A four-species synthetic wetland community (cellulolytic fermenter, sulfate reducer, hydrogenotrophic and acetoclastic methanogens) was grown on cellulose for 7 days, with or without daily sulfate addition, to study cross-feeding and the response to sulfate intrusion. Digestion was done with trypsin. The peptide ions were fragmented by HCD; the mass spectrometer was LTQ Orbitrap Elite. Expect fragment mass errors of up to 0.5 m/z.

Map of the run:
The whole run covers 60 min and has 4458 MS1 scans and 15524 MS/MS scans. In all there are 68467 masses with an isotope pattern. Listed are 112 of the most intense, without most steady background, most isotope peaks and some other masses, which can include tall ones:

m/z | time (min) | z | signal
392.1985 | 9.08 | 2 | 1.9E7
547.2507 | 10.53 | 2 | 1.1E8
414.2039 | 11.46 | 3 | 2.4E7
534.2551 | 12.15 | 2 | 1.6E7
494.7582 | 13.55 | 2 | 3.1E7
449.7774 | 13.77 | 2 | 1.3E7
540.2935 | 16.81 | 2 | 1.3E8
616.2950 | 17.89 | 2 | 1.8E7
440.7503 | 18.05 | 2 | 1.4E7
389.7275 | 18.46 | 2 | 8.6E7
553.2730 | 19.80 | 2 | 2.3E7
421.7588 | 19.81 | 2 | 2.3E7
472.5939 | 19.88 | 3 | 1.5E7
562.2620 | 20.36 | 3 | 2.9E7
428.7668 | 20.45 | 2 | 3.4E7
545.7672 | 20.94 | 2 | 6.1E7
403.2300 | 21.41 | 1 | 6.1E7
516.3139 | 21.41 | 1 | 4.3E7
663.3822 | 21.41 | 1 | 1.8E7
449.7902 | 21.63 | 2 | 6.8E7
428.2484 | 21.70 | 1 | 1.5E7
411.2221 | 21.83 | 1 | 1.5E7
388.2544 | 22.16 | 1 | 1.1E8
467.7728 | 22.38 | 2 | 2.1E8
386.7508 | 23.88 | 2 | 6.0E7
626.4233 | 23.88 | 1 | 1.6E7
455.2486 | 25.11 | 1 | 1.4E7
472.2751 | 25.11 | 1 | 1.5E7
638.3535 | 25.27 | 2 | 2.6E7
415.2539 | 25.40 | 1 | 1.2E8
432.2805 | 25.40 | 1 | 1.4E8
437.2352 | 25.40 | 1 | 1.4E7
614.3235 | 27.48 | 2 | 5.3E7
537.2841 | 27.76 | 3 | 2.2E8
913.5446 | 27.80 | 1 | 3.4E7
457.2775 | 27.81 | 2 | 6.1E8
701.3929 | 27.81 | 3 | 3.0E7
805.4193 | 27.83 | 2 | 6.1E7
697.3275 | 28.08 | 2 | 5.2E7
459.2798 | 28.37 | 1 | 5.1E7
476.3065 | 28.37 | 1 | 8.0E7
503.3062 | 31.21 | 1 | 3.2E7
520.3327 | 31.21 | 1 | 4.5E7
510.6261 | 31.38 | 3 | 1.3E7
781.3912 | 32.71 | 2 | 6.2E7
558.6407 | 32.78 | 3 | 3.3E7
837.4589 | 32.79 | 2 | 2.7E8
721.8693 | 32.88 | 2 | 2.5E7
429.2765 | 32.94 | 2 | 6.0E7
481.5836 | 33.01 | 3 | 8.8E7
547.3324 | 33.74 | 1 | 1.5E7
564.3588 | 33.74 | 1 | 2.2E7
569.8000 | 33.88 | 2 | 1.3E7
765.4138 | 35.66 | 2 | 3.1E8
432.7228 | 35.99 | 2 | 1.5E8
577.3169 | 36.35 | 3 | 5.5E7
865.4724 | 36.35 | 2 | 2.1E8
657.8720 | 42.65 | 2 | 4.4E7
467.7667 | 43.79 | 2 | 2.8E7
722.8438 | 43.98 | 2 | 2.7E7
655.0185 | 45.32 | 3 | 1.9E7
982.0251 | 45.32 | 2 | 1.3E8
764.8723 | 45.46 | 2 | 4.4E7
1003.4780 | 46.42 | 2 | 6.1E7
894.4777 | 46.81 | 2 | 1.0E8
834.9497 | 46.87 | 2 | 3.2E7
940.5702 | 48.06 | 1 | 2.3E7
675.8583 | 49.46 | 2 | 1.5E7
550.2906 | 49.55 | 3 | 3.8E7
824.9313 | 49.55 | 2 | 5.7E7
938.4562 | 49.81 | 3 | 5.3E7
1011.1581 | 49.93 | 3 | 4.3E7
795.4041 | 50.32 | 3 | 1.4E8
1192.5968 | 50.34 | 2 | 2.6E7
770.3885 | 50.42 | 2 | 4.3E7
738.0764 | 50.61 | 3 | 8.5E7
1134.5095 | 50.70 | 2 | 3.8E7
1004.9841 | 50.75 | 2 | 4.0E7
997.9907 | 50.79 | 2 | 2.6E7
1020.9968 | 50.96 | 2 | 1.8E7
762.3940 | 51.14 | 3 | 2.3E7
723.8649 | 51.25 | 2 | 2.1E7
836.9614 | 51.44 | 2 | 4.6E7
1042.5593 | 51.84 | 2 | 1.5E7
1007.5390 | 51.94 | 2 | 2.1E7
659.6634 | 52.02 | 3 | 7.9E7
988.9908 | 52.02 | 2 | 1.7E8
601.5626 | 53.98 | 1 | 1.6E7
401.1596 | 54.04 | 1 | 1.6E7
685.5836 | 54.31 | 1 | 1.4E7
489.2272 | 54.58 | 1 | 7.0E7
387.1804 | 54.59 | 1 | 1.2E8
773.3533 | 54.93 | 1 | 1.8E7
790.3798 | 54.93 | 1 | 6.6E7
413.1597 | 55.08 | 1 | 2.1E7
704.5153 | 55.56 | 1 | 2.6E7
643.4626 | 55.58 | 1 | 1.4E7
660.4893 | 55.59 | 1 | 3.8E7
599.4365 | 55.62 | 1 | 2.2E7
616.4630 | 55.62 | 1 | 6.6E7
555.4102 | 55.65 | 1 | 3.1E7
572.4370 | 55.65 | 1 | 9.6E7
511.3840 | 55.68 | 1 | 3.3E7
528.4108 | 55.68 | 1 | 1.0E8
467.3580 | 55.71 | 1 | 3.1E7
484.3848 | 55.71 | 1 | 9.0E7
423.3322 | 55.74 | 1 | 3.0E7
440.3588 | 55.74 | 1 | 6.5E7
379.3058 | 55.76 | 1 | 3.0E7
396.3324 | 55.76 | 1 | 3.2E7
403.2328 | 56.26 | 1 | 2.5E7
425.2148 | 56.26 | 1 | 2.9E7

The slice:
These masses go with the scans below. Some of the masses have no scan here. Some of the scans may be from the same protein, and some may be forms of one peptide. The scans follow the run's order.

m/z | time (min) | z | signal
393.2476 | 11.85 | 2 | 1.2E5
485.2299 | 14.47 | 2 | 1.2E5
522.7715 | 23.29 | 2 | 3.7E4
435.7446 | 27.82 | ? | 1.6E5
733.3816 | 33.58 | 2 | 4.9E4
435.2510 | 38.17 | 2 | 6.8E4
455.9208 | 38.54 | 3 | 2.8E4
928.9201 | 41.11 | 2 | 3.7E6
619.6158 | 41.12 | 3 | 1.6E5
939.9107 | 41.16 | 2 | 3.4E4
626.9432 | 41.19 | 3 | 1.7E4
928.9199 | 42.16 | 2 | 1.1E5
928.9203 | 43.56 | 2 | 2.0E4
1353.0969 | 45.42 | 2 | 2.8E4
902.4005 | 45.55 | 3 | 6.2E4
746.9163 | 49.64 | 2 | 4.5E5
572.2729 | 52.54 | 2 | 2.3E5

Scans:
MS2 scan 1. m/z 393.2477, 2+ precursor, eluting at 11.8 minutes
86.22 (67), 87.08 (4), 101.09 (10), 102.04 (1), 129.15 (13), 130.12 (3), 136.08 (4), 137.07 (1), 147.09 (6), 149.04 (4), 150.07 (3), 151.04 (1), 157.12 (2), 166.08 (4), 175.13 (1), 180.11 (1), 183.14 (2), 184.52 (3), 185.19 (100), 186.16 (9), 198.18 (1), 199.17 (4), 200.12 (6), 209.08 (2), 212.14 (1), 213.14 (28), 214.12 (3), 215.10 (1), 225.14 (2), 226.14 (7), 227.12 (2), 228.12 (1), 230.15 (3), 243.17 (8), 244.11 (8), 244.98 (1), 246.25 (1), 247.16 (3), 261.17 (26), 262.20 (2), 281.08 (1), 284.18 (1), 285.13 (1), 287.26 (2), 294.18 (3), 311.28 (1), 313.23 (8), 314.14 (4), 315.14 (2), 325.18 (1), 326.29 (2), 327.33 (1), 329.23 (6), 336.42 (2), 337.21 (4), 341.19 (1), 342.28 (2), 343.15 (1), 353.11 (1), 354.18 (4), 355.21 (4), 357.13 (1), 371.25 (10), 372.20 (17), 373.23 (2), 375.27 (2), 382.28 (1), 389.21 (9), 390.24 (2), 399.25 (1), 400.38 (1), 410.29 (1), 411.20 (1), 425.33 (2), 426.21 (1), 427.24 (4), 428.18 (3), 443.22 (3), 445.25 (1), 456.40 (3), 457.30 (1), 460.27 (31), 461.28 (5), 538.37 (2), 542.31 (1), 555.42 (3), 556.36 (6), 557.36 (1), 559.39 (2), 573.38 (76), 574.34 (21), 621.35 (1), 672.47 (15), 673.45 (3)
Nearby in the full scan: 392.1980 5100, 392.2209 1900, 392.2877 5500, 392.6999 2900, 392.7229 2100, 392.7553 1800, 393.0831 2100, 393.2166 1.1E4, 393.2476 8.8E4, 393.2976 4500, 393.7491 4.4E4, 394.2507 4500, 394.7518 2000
First choice: LVLAQNK
Confidence: confident, 99%
From: Peptidase M15B and M15C DD-carboxypeptidase VanY/endolysin (Ccel_1487, B8I214)
Annotation:
| m/z | ion |
|---|---|
| 129.15 | y1-H2O |
| 147.09 | y1 |
| 185.19 | a2 |
| 213.14 | b2 |
| 243.17 | y2-H2O |
| 261.17 | y2 |
| 326.29 | b3 |
| 371.25 | y3-H2O |
| 372.20 | y3-NH3 |
| 373.23 | y3-NH3+i |
| 389.21 | y3 |
| 390.24 | y3+i |
| 443.22 | y4-NH3 |
| 460.27 | y4 |
| 461.28 | y4+i |
| 556.36 | y5-NH3 |
| 557.36 | y5-NH3+i |
| 573.38 | y5 |
| 574.34 | y5+i |
| 672.47 | y6 |
| 673.45 | y6+i |

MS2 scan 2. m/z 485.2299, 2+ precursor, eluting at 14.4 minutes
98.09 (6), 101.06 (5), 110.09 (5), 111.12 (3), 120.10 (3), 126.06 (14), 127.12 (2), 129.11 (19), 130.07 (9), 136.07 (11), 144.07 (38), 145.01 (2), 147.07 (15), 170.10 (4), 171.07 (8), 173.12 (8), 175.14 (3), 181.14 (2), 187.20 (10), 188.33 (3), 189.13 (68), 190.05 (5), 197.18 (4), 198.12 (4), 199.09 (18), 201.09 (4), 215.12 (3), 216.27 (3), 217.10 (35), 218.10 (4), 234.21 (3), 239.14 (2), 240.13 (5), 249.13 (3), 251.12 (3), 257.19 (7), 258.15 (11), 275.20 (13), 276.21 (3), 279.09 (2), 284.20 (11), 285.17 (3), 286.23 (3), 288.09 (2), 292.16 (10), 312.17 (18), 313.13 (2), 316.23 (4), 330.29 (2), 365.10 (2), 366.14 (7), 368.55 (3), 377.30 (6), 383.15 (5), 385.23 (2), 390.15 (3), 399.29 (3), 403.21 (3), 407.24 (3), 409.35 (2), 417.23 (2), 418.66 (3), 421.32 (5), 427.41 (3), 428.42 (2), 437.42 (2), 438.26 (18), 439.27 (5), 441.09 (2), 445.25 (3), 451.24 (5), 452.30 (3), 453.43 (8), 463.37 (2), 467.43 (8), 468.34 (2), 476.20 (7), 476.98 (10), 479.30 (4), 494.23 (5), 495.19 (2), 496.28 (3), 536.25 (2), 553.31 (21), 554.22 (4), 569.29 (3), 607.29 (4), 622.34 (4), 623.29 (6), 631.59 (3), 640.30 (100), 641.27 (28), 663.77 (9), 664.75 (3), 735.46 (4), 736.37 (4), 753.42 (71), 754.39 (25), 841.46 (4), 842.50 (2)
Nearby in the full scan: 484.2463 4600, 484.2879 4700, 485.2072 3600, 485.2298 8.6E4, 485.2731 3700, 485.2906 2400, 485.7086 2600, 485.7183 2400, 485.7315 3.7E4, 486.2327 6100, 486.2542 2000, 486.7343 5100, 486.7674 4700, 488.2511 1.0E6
First choice: DTLSN[+0.9840]YQK
Confidence: probable, 95%
From: Ig-like, group 2 (Ccel_3406, B8I1Q9)
Annotation:
| m/z | ion |
|---|---|
| 129.11 | y1-H2O |
| 136.07 | imm(Y) |
| 147.07 | y1 |
| 189.13 | a2 |
| 199.09 | b2-H2O |
| 217.10 | b2 |
| 257.19 | y2-H2O |
| 258.15 | y2-NH3 |
| 275.20 | y2 |
| 312.17 | b3-H2O |
| 399.29 | b4-H2O |
| 417.23 | b4 |
| 438.26 | y3 |
| 439.27 | y3+i |
| 536.25 | y4-NH3 |
| 553.31 | y4 |
| 554.22 | y4+i |
| 622.34 | y5-H2O |
| 623.29 | y5-NH3 |
| 640.30 | y5 |
| 641.27 | y5+i |
| 753.42 | y6 |
| 754.39 | y6+i |

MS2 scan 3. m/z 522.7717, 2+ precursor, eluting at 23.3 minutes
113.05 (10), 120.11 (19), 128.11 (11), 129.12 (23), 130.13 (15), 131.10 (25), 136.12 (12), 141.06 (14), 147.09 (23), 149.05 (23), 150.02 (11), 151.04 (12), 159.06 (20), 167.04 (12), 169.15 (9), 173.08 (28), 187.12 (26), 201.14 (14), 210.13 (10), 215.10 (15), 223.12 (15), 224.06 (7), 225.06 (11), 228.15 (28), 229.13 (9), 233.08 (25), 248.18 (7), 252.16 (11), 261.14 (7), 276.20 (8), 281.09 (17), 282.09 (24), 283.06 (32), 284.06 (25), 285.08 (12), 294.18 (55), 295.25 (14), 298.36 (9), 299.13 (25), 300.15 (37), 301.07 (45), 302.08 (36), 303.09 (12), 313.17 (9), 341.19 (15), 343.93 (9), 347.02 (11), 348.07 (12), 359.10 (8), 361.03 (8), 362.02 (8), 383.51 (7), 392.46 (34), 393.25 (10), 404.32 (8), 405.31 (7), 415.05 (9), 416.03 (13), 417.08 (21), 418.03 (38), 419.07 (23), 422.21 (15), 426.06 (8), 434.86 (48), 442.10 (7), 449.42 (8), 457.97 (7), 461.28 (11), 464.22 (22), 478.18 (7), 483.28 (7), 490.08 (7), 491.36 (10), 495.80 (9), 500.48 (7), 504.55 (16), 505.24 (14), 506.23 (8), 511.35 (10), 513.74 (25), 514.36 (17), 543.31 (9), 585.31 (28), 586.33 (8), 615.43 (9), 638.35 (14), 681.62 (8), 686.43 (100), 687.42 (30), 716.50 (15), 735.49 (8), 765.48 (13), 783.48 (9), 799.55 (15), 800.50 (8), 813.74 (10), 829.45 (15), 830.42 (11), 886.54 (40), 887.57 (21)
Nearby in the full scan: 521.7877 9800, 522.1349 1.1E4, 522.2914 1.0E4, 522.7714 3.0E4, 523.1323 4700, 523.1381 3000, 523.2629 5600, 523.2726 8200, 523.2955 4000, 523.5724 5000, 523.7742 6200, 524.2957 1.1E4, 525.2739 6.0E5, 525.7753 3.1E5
First choice: GTSITYQFK
Confidence: confident, 99%
From: Ig-like, group 2 (Ccel_3406, B8I1Q9)
Annotation:
| m/z | ion |
|---|---|
| 120.11 | imm(F) |
| 129.12 | y1-H2O |
| 131.10 | a2 |
| 136.12 | imm(Y) |
| 141.06 | b2-H2O |
| 147.09 | y1 |
| 159.06 | b2 |
| 228.15 | b3-H2O |
| 276.20 | y2-H2O |
| 294.18 | y2 |
| 341.19 | b4-H2O |
| 404.32 | y3-H2O |
| 422.21 | y3 |
| 442.10 | b5-H2O |
| 513.74 | precursor-H2O(2+) |
| 585.31 | y4 |
| 586.33 | y4+i |
| 686.43 | y5 |
| 687.42 | y5+i |
| 799.55 | y6 |
| 800.50 | y6+i |
| 886.54 | y7 |
| 887.57 | y7+i |

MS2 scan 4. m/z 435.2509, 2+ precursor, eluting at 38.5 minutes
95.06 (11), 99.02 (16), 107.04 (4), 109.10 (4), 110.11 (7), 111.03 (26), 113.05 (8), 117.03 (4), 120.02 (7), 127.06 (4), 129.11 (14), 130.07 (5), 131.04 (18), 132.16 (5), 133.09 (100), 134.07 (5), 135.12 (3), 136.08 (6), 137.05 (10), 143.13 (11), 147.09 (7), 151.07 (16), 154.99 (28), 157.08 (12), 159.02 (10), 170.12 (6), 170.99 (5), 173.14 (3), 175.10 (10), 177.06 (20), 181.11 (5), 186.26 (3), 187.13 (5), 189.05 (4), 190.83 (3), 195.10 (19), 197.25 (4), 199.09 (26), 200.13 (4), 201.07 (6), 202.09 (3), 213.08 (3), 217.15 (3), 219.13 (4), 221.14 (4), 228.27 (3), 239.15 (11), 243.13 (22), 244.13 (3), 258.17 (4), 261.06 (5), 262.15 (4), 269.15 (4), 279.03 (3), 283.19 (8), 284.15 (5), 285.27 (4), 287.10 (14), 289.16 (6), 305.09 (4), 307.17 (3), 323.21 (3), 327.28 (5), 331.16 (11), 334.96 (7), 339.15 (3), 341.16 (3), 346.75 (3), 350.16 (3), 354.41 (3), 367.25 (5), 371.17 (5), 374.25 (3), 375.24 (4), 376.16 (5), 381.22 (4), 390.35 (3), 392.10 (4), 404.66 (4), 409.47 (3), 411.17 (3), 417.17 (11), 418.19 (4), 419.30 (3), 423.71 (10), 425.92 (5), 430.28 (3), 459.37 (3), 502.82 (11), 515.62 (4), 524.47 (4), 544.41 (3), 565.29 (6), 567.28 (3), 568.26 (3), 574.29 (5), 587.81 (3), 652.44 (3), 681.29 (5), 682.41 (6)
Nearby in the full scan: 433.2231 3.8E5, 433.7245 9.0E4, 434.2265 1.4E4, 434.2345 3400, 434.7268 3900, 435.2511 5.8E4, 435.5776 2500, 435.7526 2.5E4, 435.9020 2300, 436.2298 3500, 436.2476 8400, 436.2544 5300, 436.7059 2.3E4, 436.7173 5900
First choice: unidentified

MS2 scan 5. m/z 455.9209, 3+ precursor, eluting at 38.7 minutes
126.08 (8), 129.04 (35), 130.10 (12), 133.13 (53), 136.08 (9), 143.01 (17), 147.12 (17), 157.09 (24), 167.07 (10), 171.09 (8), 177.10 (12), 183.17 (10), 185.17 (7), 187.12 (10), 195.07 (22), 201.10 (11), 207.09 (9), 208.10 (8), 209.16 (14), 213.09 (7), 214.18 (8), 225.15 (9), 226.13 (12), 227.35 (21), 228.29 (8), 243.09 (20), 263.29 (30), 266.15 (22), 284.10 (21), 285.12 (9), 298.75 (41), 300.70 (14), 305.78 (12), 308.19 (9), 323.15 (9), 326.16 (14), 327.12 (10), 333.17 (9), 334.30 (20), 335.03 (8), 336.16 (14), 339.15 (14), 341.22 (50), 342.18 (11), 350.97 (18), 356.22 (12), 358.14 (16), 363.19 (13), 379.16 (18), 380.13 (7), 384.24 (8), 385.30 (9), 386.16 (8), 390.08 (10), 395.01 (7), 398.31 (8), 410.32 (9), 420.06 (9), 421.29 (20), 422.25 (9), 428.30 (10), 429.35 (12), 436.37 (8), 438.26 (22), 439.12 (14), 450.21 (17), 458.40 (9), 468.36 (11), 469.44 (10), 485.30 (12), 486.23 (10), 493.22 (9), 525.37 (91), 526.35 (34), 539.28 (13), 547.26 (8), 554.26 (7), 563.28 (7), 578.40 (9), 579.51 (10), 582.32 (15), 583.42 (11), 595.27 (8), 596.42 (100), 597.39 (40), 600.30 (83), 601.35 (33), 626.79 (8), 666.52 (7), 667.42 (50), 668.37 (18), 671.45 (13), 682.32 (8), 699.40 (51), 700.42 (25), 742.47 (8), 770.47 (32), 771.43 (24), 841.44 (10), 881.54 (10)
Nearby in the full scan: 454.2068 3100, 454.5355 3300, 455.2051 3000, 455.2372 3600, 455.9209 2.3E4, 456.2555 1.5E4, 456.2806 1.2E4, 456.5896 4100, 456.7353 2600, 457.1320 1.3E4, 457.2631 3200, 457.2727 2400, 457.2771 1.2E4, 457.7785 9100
First choice: NKLEDVAAALGHK
Confidence: confident, 99%
From: DUF2089 domain-containing protein (Ccel_0253, B8I560)
Annotation:
| m/z | ion |
|---|---|
| 129.04 | y1-H2O |
| 147.12 | y1 |
| 225.15 | b2-H2O |
| 226.13 | b2-NH3 |
| 243.09 | b2 or b4(2+) |
| 263.29 | y5(2+) |
| 266.15 | y2-H2O |
| 298.75 | y6(2+) |
| 300.70 | b5(2+) |
| 334.30 | y7(2+) |
| 341.22 | y3 |
| 356.22 | b3 |
| 421.29 | b8(2+) |
| 436.37 | y4-H2O |
| 485.30 | b4 |
| 525.37 | y5 |
| 526.35 | y5+i |
| 582.32 | b5-H2O |
| 596.42 | y6 |
| 597.39 | y6+i |
| 600.30 | b5 |
| 601.35 | b5+i |
| 667.42 | y7 |
| 668.37 | y7+i |
| 682.32 | b6-NH3 |
| 699.40 | b6 |
| 700.42 | b6+i |
| 770.47 | b7 |
| 841.44 | b8 |
| 881.54 | y9 |

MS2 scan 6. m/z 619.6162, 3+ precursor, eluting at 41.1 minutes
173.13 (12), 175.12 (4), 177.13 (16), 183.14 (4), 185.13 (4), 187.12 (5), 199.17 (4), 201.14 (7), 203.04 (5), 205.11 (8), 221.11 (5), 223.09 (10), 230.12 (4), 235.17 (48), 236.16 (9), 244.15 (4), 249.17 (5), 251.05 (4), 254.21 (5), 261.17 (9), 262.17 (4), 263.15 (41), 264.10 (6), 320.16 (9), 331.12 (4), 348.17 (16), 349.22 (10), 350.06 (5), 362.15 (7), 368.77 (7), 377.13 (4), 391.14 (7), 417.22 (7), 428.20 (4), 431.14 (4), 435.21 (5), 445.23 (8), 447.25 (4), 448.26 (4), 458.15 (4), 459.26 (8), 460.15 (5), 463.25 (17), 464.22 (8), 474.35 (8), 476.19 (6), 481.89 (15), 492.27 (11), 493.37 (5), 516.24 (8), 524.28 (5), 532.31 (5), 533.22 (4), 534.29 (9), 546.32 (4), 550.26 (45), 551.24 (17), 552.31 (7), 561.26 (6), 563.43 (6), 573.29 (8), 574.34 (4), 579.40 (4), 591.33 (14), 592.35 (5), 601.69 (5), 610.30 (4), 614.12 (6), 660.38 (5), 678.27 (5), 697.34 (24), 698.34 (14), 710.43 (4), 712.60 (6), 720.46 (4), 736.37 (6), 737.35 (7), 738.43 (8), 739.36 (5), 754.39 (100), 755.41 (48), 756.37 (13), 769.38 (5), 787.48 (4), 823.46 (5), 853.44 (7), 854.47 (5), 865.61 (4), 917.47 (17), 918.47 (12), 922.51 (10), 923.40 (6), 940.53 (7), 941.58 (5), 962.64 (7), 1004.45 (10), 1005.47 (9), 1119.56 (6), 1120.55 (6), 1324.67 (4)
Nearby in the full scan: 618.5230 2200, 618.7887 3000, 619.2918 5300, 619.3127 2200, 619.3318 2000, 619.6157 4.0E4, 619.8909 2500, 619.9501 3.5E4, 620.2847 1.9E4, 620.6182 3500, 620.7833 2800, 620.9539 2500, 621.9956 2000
First choice: YVVTAGFDSYGFSDSNK
Confidence: confident, 99%
From: Ig-like, group 2 (Ccel_3406, B8I1Q9)
Annotation:
| m/z | ion |
|---|---|
| 235.17 | a2 |
| 244.15 | y2-NH3 |
| 261.17 | y2 |
| 263.15 | b2 |
| 348.17 | y3 |
| 362.15 | b3 |
| 459.26 | y8(2+) |
| 463.25 | y4 or b4 |
| 534.29 | b5 |
| 550.26 | y5 |
| 551.24 | y5+i |
| 573.29 | b6-H2O |
| 574.34 | b6-H2O+i |
| 591.33 | b6 |
| 592.35 | b6+i |
| 697.34 | y6 |
| 698.34 | y6+i |
| 736.37 | y7-H2O |
| 737.35 | y7-NH3 |
| 738.43 | b7 |
| 754.39 | y7 |
| 853.44 | b8 |
| 854.47 | b8+i |
| 917.47 | y8 |
| 918.47 | y8+i |
| 922.51 | b9-H2O |
| 923.40 | b9-H2O+i |
| 940.53 | b9 |
| 941.58 | b9+i |
| 1004.45 | y9 |
| 1119.56 | y10 |

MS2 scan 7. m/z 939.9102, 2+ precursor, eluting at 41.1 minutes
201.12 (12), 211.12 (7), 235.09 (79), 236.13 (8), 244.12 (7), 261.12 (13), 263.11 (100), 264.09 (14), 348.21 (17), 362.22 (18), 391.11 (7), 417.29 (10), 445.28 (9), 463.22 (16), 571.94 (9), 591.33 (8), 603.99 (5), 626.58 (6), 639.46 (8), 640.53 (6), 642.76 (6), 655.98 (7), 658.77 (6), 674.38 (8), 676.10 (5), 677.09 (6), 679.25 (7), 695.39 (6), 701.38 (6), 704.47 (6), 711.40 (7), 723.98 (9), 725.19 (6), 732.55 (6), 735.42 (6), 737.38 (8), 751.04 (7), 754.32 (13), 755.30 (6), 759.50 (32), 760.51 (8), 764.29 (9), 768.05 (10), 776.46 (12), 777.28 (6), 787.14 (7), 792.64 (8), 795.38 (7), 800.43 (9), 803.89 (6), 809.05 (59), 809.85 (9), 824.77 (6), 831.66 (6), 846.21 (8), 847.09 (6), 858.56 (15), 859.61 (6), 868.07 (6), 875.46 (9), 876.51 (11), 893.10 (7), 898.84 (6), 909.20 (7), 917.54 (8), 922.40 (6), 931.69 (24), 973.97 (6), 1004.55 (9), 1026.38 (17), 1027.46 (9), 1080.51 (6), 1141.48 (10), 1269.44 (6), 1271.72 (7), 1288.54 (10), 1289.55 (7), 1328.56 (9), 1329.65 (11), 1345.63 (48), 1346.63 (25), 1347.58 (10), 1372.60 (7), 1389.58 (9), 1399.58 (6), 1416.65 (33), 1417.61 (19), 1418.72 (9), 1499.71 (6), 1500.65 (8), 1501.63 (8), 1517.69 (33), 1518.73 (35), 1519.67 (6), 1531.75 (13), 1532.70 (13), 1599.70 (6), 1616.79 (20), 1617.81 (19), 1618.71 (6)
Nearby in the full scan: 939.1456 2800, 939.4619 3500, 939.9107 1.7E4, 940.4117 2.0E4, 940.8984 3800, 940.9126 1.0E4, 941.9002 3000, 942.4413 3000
Compared with scan 6, this peptide measures about 21.98 Da heavier. The peaks in common include that scan's b2, b3, b6, y2, y3, y7, y8 and y9. Shifted by that mass: scan 6's b8 to 875.46, y10 to 1141.48.
First choice: YVVTAGFDSYGFSDSNK with a sodium ion in place of a proton (+21.982 Da) (unlocalised)
Confidence: probable, 90%
From: Ig-like, group 2 (Ccel_3406, B8I1Q9)
Annotation:
| m/z | ion |
|---|---|
| 235.09 | a2 |
| 244.12 | y2-NH3 |
| 261.12 | y2 |
| 263.11 | b2 |
| 348.21 | y3 |
| 362.22 | b3 |
| 445.28 | b4-H2O or y4-H2O |
| 463.22 | y4 or b4 |
| 591.33 | b6 |
| 679.25 | y6-H2O |
| 737.38 | y7-NH3 |
| 754.32 | y7 |
| 755.30 | y7+i |
| 759.50 | y14(2+) |
| 809.05 | y15(2+) |
| 858.56 | y16(2+) |
| 875.46 | b8 |
| 917.54 | y8 |
| 1004.55 | y9 |
| 1141.48 | y10 |
| 1288.54 | y11 |
| 1289.55 | y11+i |
| 1328.56 | y12-NH3 |
| 1329.65 | b12 |
| 1345.63 | y12 |
| 1346.63 | y12+i |
| 1416.65 | y13 or b13 |
| 1499.71 | y14-H2O |
| 1500.65 | y14-NH3 |
| 1501.63 | y14-NH3+i |
| 1517.69 | y14 |
| 1518.73 | y14+i |
| 1531.75 | b14 |
| 1532.70 | b14+i |
| 1599.70 | y15-NH3 |
| 1616.79 | y15 |
| 1617.81 | y15+i |

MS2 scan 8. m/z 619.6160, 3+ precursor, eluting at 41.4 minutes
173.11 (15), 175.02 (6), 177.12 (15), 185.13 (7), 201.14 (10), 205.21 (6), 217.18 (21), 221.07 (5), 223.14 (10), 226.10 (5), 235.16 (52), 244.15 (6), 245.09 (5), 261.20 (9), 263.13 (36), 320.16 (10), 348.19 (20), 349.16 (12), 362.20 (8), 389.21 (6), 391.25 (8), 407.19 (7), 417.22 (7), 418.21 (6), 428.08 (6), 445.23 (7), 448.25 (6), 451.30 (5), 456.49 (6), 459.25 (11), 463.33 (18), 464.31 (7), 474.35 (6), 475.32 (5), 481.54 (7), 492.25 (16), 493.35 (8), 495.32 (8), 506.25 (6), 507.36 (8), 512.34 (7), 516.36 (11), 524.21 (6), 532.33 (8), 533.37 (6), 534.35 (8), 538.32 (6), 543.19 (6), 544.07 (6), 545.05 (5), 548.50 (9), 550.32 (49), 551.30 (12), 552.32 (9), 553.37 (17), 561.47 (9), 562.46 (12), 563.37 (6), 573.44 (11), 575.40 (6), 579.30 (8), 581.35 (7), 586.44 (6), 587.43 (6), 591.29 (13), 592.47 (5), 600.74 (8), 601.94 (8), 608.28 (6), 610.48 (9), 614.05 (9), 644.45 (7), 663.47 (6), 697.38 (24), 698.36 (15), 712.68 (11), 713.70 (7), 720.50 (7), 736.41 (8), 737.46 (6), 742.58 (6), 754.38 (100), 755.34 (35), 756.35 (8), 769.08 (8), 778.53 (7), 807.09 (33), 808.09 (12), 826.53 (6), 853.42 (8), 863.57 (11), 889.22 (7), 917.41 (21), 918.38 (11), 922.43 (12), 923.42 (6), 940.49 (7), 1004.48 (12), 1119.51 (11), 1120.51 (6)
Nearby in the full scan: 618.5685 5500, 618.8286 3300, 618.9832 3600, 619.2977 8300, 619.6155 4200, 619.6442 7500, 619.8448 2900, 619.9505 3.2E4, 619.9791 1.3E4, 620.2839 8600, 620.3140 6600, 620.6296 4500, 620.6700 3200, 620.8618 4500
Same precursor as scan 6 and at about the same time. The peaks in common include that scan's y3, y5, y6, y7, y8, y8(2+), y9 and y10.
First choice: YVVTAGFDSYGFSDSNK
Confidence: confident, 99%
From: Ig-like, group 2 (Ccel_3406, B8I1Q9)
Annotation:
| m/z | ion |
|---|---|
| 235.16 | a2 |
| 244.15 | y2-NH3 |
| 261.20 | y2 |
| 263.13 | b2 |
| 348.19 | y3 |
| 362.20 | b3 |
| 459.25 | y8(2+) |
| 463.33 | b4 or y4 |
| 516.36 | b5-H2O |
| 532.33 | y5-H2O |
| 534.35 | b5 |
| 550.32 | y5 |
| 551.30 | y5+i |
| 573.44 | b6-H2O |
| 591.29 | b6 |
| 592.47 | b6+i |
| 697.38 | y6 |
| 698.36 | y6+i |
| 720.50 | b7-H2O |
| 736.41 | y7-H2O |
| 754.38 | y7 |
| 853.42 | b8 |
| 917.41 | y8 |
| 918.38 | y8+i |
| 922.43 | b9-H2O |
| 923.42 | b9-H2O+i |
| 940.49 | b9 |
| 1004.48 | y9 |
| 1119.51 | y10 |
| 1120.51 | y10+i |

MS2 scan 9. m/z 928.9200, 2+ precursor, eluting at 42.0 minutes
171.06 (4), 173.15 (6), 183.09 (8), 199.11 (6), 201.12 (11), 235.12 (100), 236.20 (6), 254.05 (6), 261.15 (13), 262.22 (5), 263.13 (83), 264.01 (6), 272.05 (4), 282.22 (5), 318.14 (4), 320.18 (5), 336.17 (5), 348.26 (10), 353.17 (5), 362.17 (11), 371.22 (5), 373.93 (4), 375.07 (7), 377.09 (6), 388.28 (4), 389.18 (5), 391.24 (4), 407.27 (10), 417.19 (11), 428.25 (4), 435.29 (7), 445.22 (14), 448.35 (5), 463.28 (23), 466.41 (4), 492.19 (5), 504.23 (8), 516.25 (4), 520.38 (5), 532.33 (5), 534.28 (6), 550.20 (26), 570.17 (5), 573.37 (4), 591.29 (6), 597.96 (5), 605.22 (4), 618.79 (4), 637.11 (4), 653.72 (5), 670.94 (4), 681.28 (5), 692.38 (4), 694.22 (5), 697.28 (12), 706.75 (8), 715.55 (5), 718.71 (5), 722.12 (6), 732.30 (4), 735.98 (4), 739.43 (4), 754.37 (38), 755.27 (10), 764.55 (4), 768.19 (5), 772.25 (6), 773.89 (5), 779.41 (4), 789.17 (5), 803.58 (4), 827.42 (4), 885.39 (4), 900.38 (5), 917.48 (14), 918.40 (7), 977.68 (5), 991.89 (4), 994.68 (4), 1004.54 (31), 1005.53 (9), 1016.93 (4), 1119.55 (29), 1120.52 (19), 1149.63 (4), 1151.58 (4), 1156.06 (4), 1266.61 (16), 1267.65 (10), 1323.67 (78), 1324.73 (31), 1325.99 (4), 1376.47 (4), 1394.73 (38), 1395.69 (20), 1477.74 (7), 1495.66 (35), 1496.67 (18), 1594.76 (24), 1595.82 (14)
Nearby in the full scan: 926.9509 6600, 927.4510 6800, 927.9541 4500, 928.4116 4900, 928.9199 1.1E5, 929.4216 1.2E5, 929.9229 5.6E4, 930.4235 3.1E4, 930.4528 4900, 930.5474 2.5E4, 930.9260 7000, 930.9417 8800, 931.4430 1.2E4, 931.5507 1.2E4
The same neutral mass as scan 8, in a different charge state. Recurring here: that scan's y2, y3, y5, y6, y7, y8, y9 and y10.
First choice: YVVTAGFDSYGFSDSNK
Confidence: confident, 99%
From: Ig-like, group 2 (Ccel_3406, B8I1Q9)
Annotation:
| m/z | ion |
|---|---|
| 235.12 | a2 |
| 261.15 | y2 |
| 263.13 | b2 |
| 348.26 | y3 |
| 362.17 | b3 |
| 435.29 | a4 |
| 445.22 | y4-H2O or b4-H2O |
| 463.28 | y4 or b4 |
| 516.25 | b5-H2O |
| 532.33 | y5-H2O |
| 534.28 | b5 |
| 550.20 | y5 |
| 573.37 | b6-H2O |
| 591.29 | b6 |
| 697.28 | y6 |
| 754.37 | y7 |
| 755.27 | y7+i |
| 900.38 | y8-NH3 |
| 917.48 | y8 |
| 918.40 | y8+i |
| 1004.54 | y9 |
| 1005.53 | y9+i |
| 1119.55 | y10 |
| 1120.52 | y10+i |
| 1266.61 | y11 |
| 1267.65 | y11+i |
| 1323.67 | y12 |
| 1324.73 | y12+i |
| 1394.73 | y13 or b13 |
| 1477.74 | y14-H2O |
| 1495.66 | y14 |
| 1496.67 | y14+i |
| 1594.76 | y15 |
| 1595.82 | y15+i |

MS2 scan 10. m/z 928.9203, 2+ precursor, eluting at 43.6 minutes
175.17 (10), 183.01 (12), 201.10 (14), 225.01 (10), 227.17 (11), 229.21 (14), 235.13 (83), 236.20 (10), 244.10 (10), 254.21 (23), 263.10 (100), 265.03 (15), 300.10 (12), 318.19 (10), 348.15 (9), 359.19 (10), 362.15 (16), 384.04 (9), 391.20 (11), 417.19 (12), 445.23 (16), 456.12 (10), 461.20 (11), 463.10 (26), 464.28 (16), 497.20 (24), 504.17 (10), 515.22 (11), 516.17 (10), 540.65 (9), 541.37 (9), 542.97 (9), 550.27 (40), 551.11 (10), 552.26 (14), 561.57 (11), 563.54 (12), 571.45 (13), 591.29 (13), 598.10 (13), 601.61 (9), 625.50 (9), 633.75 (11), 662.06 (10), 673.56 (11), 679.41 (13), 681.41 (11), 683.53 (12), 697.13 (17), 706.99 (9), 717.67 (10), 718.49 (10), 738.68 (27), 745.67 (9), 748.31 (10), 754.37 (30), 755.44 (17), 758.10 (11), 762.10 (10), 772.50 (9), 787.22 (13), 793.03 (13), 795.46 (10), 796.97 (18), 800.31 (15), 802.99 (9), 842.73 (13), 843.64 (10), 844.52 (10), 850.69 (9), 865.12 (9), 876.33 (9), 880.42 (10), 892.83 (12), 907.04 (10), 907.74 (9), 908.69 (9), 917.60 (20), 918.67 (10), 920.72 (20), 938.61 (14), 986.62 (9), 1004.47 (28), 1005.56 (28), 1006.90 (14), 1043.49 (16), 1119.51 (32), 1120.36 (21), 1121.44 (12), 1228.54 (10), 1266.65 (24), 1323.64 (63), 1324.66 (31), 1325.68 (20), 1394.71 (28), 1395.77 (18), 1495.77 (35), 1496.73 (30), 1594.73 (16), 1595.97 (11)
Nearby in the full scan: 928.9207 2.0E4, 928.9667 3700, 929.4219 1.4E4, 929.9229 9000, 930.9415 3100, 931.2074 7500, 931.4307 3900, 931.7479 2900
Same neutral mass as scan 8, at another charge, but 2 min later. Recurring here: that scan's b3, b6, y3, y5, y7, y8, y9 and y10.
First choice: YVVTAGFDSYGFSDSNK
Confidence: confident, 99%
From: Ig-like, group 2 (Ccel_3406, B8I1Q9)
Annotation:
| m/z | ion |
|---|---|
| 235.13 | a2 |
| 263.10 | b2 |
| 348.15 | y3 |
| 362.15 | b3 |
| 445.23 | b4-H2O or y4-H2O |
| 463.10 | y4 or b4 |
| 550.27 | y5 |
| 551.11 | y5+i |
| 591.29 | b6 |
| 754.37 | y7 |
| 755.44 | y7+i |
| 917.60 | y8 |
| 918.67 | y8+i |
| 1004.47 | y9 |
| 1119.51 | y10 |
| 1120.36 | y10+i |
| 1266.65 | y11 |
| 1323.64 | y12 |
| 1324.66 | y12+i |
| 1394.71 | y13 or b13 |
| 1495.77 | y14 |
| 1496.73 | y14+i |
| 1594.73 | y15 |

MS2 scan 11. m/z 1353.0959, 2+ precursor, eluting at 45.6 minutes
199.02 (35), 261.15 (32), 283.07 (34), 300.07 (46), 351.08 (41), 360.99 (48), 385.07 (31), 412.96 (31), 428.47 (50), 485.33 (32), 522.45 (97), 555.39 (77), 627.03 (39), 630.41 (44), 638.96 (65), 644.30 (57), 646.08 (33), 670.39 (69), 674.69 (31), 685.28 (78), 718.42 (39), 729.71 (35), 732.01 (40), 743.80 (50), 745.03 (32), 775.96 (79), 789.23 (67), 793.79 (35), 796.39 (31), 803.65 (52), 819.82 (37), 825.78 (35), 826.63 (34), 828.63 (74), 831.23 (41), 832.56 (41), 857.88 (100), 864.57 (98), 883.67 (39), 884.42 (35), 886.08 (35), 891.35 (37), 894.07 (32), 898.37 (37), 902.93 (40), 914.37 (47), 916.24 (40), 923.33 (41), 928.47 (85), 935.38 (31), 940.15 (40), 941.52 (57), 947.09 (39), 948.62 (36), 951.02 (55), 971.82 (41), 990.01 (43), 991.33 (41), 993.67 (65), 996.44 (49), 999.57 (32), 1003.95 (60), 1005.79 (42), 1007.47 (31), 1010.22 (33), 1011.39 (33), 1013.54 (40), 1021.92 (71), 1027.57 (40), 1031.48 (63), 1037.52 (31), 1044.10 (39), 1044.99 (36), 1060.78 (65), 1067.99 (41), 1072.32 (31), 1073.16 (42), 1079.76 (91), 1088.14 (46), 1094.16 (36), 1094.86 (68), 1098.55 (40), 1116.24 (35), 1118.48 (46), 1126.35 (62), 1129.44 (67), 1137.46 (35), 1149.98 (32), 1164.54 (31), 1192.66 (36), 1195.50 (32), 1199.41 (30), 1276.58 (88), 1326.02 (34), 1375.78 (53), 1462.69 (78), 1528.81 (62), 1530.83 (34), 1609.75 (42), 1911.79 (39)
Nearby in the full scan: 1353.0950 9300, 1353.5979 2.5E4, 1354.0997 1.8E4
First choice: ESTVSGTDSMTFSVFGQSTAYSSSNK
Confidence: probable, 90%
From: Ig-like, group 2 (Ccel_3406, B8I1Q9)
Annotation:
| m/z | ion |
|---|---|
| 261.15 | y2 |
| 522.45 | y5 |
| 644.30 | b7-H2O |
| 685.28 | y6 |
| 732.01 | y14(2+) |
| 1072.32 | y10 |
| 1073.16 | y20(2+) |
| 1129.44 | y11 |
| 1276.58 | y12 |
| 1375.78 | y13 |
| 1462.69 | y14 |
| 1609.75 | y15 |

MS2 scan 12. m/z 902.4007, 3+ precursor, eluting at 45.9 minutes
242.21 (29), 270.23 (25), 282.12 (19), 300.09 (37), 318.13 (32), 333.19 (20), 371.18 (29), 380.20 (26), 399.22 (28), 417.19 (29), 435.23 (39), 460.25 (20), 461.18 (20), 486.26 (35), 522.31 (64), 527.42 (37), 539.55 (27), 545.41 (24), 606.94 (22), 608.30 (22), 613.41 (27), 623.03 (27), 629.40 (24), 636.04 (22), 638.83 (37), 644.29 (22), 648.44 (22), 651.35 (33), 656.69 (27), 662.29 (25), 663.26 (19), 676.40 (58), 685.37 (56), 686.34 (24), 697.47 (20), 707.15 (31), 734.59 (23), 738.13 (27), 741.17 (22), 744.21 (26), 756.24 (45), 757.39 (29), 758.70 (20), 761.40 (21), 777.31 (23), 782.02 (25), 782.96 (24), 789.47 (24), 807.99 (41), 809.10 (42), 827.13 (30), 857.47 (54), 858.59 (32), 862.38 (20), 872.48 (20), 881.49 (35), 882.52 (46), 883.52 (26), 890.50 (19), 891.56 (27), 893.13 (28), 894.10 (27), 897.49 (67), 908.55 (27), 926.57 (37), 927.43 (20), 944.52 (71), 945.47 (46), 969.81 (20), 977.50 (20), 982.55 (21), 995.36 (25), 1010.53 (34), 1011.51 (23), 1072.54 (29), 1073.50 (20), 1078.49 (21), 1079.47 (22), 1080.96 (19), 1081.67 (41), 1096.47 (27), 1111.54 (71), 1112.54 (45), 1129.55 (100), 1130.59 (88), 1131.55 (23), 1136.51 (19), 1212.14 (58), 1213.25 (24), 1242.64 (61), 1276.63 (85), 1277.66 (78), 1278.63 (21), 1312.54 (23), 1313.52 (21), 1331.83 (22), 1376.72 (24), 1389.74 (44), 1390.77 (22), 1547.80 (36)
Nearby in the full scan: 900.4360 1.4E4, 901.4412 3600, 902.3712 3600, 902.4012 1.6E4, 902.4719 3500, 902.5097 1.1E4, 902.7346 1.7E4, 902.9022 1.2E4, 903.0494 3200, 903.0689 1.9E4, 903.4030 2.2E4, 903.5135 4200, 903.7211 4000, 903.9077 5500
The same neutral mass as scan 11, at another charge and at about the same time. The peaks in common include scan 11's y5, y6, y10, y11 and y12.
First choice: ESTVSGTDSMTFSVFGQSTAYSSSNK
Confidence: confident, 99%
From: Ig-like, group 2 (Ccel_3406, B8I1Q9)
Annotation:
| m/z | ion |
|---|---|
| 318.13 | b3 |
| 399.22 | b4-H2O |
| 417.19 | b4 or y4-H2O |
| 435.23 | y4 |
| 486.26 | b5-H2O |
| 522.31 | y5 |
| 638.83 | y12(2+) |
| 644.29 | b7-H2O |
| 662.29 | b7 |
| 685.37 | y6 |
| 686.34 | y6+i |
| 777.31 | b8 |
| 857.47 | y8 |
| 858.59 | y8+i |
| 872.48 | b17-H2O(2+) |
| 881.49 | b17(2+) |
| 944.52 | y9 |
| 945.47 | y9+i |
| 977.50 | b10-H2O |
| 995.36 | b10 |
| 1072.54 | y10 |
| 1073.50 | y10+i |
| 1078.49 | b11-H2O |
| 1096.47 | b11 |
| 1129.55 | y11 |
| 1130.59 | y11+i |
| 1276.63 | y12 |
| 1277.66 | y12+i |
| 1312.54 | b13-H2O |
| 1313.52 | b13-H2O+i |

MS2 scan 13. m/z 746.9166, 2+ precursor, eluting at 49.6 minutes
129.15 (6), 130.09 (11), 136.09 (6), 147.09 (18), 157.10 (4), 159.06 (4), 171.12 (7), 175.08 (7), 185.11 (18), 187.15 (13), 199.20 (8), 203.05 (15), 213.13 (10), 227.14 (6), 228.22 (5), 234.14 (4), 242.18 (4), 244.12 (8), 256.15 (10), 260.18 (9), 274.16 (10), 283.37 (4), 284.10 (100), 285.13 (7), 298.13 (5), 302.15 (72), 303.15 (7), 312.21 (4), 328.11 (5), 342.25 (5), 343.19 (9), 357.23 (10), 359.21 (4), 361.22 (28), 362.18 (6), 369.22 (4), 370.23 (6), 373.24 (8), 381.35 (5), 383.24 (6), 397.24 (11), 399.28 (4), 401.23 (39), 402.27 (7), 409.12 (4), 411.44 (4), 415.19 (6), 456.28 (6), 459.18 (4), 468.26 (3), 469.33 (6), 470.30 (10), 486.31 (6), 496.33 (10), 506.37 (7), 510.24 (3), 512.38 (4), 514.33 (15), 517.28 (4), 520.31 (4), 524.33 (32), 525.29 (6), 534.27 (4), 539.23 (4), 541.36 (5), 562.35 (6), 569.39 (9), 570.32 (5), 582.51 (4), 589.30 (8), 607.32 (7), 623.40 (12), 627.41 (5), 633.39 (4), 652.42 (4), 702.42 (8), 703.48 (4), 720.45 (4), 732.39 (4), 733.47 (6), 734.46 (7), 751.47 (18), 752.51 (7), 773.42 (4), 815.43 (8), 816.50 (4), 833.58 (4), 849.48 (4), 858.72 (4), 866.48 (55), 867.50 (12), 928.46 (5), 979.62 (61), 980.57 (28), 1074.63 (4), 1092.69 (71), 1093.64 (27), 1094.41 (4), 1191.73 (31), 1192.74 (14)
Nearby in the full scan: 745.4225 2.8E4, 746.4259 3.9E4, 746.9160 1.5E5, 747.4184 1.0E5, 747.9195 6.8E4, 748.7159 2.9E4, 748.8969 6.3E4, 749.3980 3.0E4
First choice: DSVVLLDQVYTIK
Confidence: confident, 99%
From: Transcriptional modulator of MazE/toxin, MazF (Ccel_2945, B8I8D9)
Annotation:
| m/z | ion |
|---|---|
| 129.15 | y1-H2O |
| 130.09 | y1-NH3 |
| 136.09 | imm(Y) |
| 147.09 | y1 |
| 175.08 | a2 |
| 185.11 | b2-H2O |
| 203.05 | b2 |
| 242.18 | y2-H2O |
| 260.18 | y2 |
| 274.16 | a3 |
| 284.10 | b3-H2O |
| 302.15 | b3 |
| 343.19 | y3-H2O |
| 361.22 | y3 |
| 362.18 | y3+i |
| 373.24 | a4 |
| 383.24 | b4-H2O |
| 401.23 | b4 |
| 402.27 | b4+i |
| 486.31 | a5 |
| 496.33 | b5-H2O |
| 506.37 | y4-H2O |
| 514.33 | b5 |
| 524.33 | y4 |
| 525.29 | y4+i |
| 623.40 | y5 |
| 627.41 | b6 |
| 733.47 | y6-H2O |
| 734.46 | y6-NH3 |
| 751.47 | y6 |
| 752.51 | y6+i |
| 849.48 | y7-NH3 |
| 866.48 | y7 |
| 867.50 | y7+i |
| 979.62 | y8 |
| 980.57 | y8+i |
| 1074.63 | y9-H2O |
| 1092.69 | y9 |
| 1093.64 | y9+i |
| 1191.73 | y10 |
| 1192.74 | y10+i |

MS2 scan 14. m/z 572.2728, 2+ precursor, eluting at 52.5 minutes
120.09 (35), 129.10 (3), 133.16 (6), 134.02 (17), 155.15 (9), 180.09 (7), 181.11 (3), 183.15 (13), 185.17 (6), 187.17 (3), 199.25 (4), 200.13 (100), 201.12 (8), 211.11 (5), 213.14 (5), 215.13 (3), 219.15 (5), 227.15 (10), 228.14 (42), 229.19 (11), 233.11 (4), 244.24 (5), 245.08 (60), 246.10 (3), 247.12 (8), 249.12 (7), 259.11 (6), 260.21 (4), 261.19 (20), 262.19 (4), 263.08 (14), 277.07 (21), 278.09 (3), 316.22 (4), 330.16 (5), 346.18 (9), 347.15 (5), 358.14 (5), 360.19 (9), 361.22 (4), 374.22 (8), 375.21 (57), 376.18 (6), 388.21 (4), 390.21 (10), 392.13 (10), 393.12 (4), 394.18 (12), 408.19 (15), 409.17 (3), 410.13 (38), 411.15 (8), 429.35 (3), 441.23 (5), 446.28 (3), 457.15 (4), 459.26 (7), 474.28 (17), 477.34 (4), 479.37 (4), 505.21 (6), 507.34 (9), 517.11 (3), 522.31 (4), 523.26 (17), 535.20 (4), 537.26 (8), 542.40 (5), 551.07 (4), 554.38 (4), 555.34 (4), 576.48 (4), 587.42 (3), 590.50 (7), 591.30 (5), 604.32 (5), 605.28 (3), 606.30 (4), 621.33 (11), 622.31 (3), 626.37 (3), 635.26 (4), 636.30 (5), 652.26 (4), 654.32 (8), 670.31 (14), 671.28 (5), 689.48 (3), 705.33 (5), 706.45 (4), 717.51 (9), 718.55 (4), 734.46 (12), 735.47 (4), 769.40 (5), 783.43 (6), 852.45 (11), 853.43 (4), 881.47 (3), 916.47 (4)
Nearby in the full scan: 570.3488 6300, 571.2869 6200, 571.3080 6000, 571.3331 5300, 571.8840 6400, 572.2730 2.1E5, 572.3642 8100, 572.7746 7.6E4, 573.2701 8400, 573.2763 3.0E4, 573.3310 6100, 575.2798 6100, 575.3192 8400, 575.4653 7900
First choice: NLFVFLM[+15.9949]ED
Confidence: confident, 99%
From: Ig-like, group 2 (Ccel_3406, B8I1Q9)
Annotation:
| m/z | ion |
|---|---|
| 120.09 | imm(F) |
| 134.02 | y1 |
| 200.13 | a2 |
| 211.11 | b2-NH3 |
| 228.14 | b2 |
| 245.08 | y2-H2O |
| 263.08 | y2 |
| 358.14 | b3-NH3 |
| 375.21 | b3 |
| 376.18 | b3+i |
| 392.13 | y3-H2O |
| 410.13 | y3 |
| 411.15 | y3+i |
| 474.28 | b4 |
| 505.21 | y4-H2O |
| 523.26 | y4 |
| 604.32 | b5-NH3 |
| 621.33 | b5 |
| 622.31 | b5+i |
| 652.26 | y5-H2O |
| 670.31 | y5 |
| 671.28 | y5+i |
| 734.46 | b6 |
| 735.47 | b6+i |
| 769.40 | y6 |
| 881.47 | b7 |
| 916.47 | y7 |

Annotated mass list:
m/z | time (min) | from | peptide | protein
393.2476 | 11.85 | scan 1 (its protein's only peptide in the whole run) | LVLAQNK | Peptidase M15B and M15C DD-carboxypeptidase VanY/endolysin (B8I214) (rests on one peptide)
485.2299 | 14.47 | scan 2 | DTLSN[+0.9840]YQK | Ig-like, group 2 (B8I1Q9)
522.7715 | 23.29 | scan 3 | GTSITYQFK | Ig-like, group 2 (B8I1Q9)
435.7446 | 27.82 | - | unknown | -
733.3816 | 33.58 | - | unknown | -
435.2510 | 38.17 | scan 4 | unknown | -
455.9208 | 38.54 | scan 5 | NKLEDVAAALGHK | DUF2089 domain-containing protein (B8I560)
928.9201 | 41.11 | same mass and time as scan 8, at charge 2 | YVVTAGFDSYGFSDSNK | Ig-like, group 2 (B8I1Q9)
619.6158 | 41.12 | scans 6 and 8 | YVVTAGFDSYGFSDSNK | Ig-like, group 2 (B8I1Q9)
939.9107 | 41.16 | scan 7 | YVVTAGFDSYGFSDSNK plus a sodium ion in place of a proton (+21.982 Da), site not determined | Ig-like, group 2 (B8I1Q9)
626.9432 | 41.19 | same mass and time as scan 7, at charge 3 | YVVTAGFDSYGFSDSNK + a sodium ion in place of a proton (+21.982 Da) (site open) | Ig-like, group 2 (B8I1Q9)
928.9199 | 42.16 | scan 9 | YVVTAGFDSYGFSDSNK | Ig-like, group 2 (B8I1Q9)
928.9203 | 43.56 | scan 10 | YVVTAGFDSYGFSDSNK | Ig-like, group 2 (B8I1Q9)
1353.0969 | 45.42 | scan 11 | ESTVSGTDSMTFSVFGQSTAYSSSNK | Ig-like, group 2 (B8I1Q9)
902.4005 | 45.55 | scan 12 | ESTVSGTDSMTFSVFGQSTAYSSSNK | Ig-like, group 2 (B8I1Q9)
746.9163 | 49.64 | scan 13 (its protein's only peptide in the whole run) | DSVVLLDQVYTIK | Transcriptional modulator of MazE/toxin, MazF (B8I8D9) (rests on one peptide)
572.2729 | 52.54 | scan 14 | NLFVFLM[+15.9949]ED | Ig-like, group 2 (B8I1Q9)

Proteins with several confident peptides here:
- Scans 2, 3, 6, 7, 8, 9, 10, 11, 12 and 14: 5 peptides of Ig-like, group 2 (Ccel_3406, B8I1Q9). These scans cover residues 746-771, 858-866, 881-888, 913-929 and 941-949 of its 952 residues.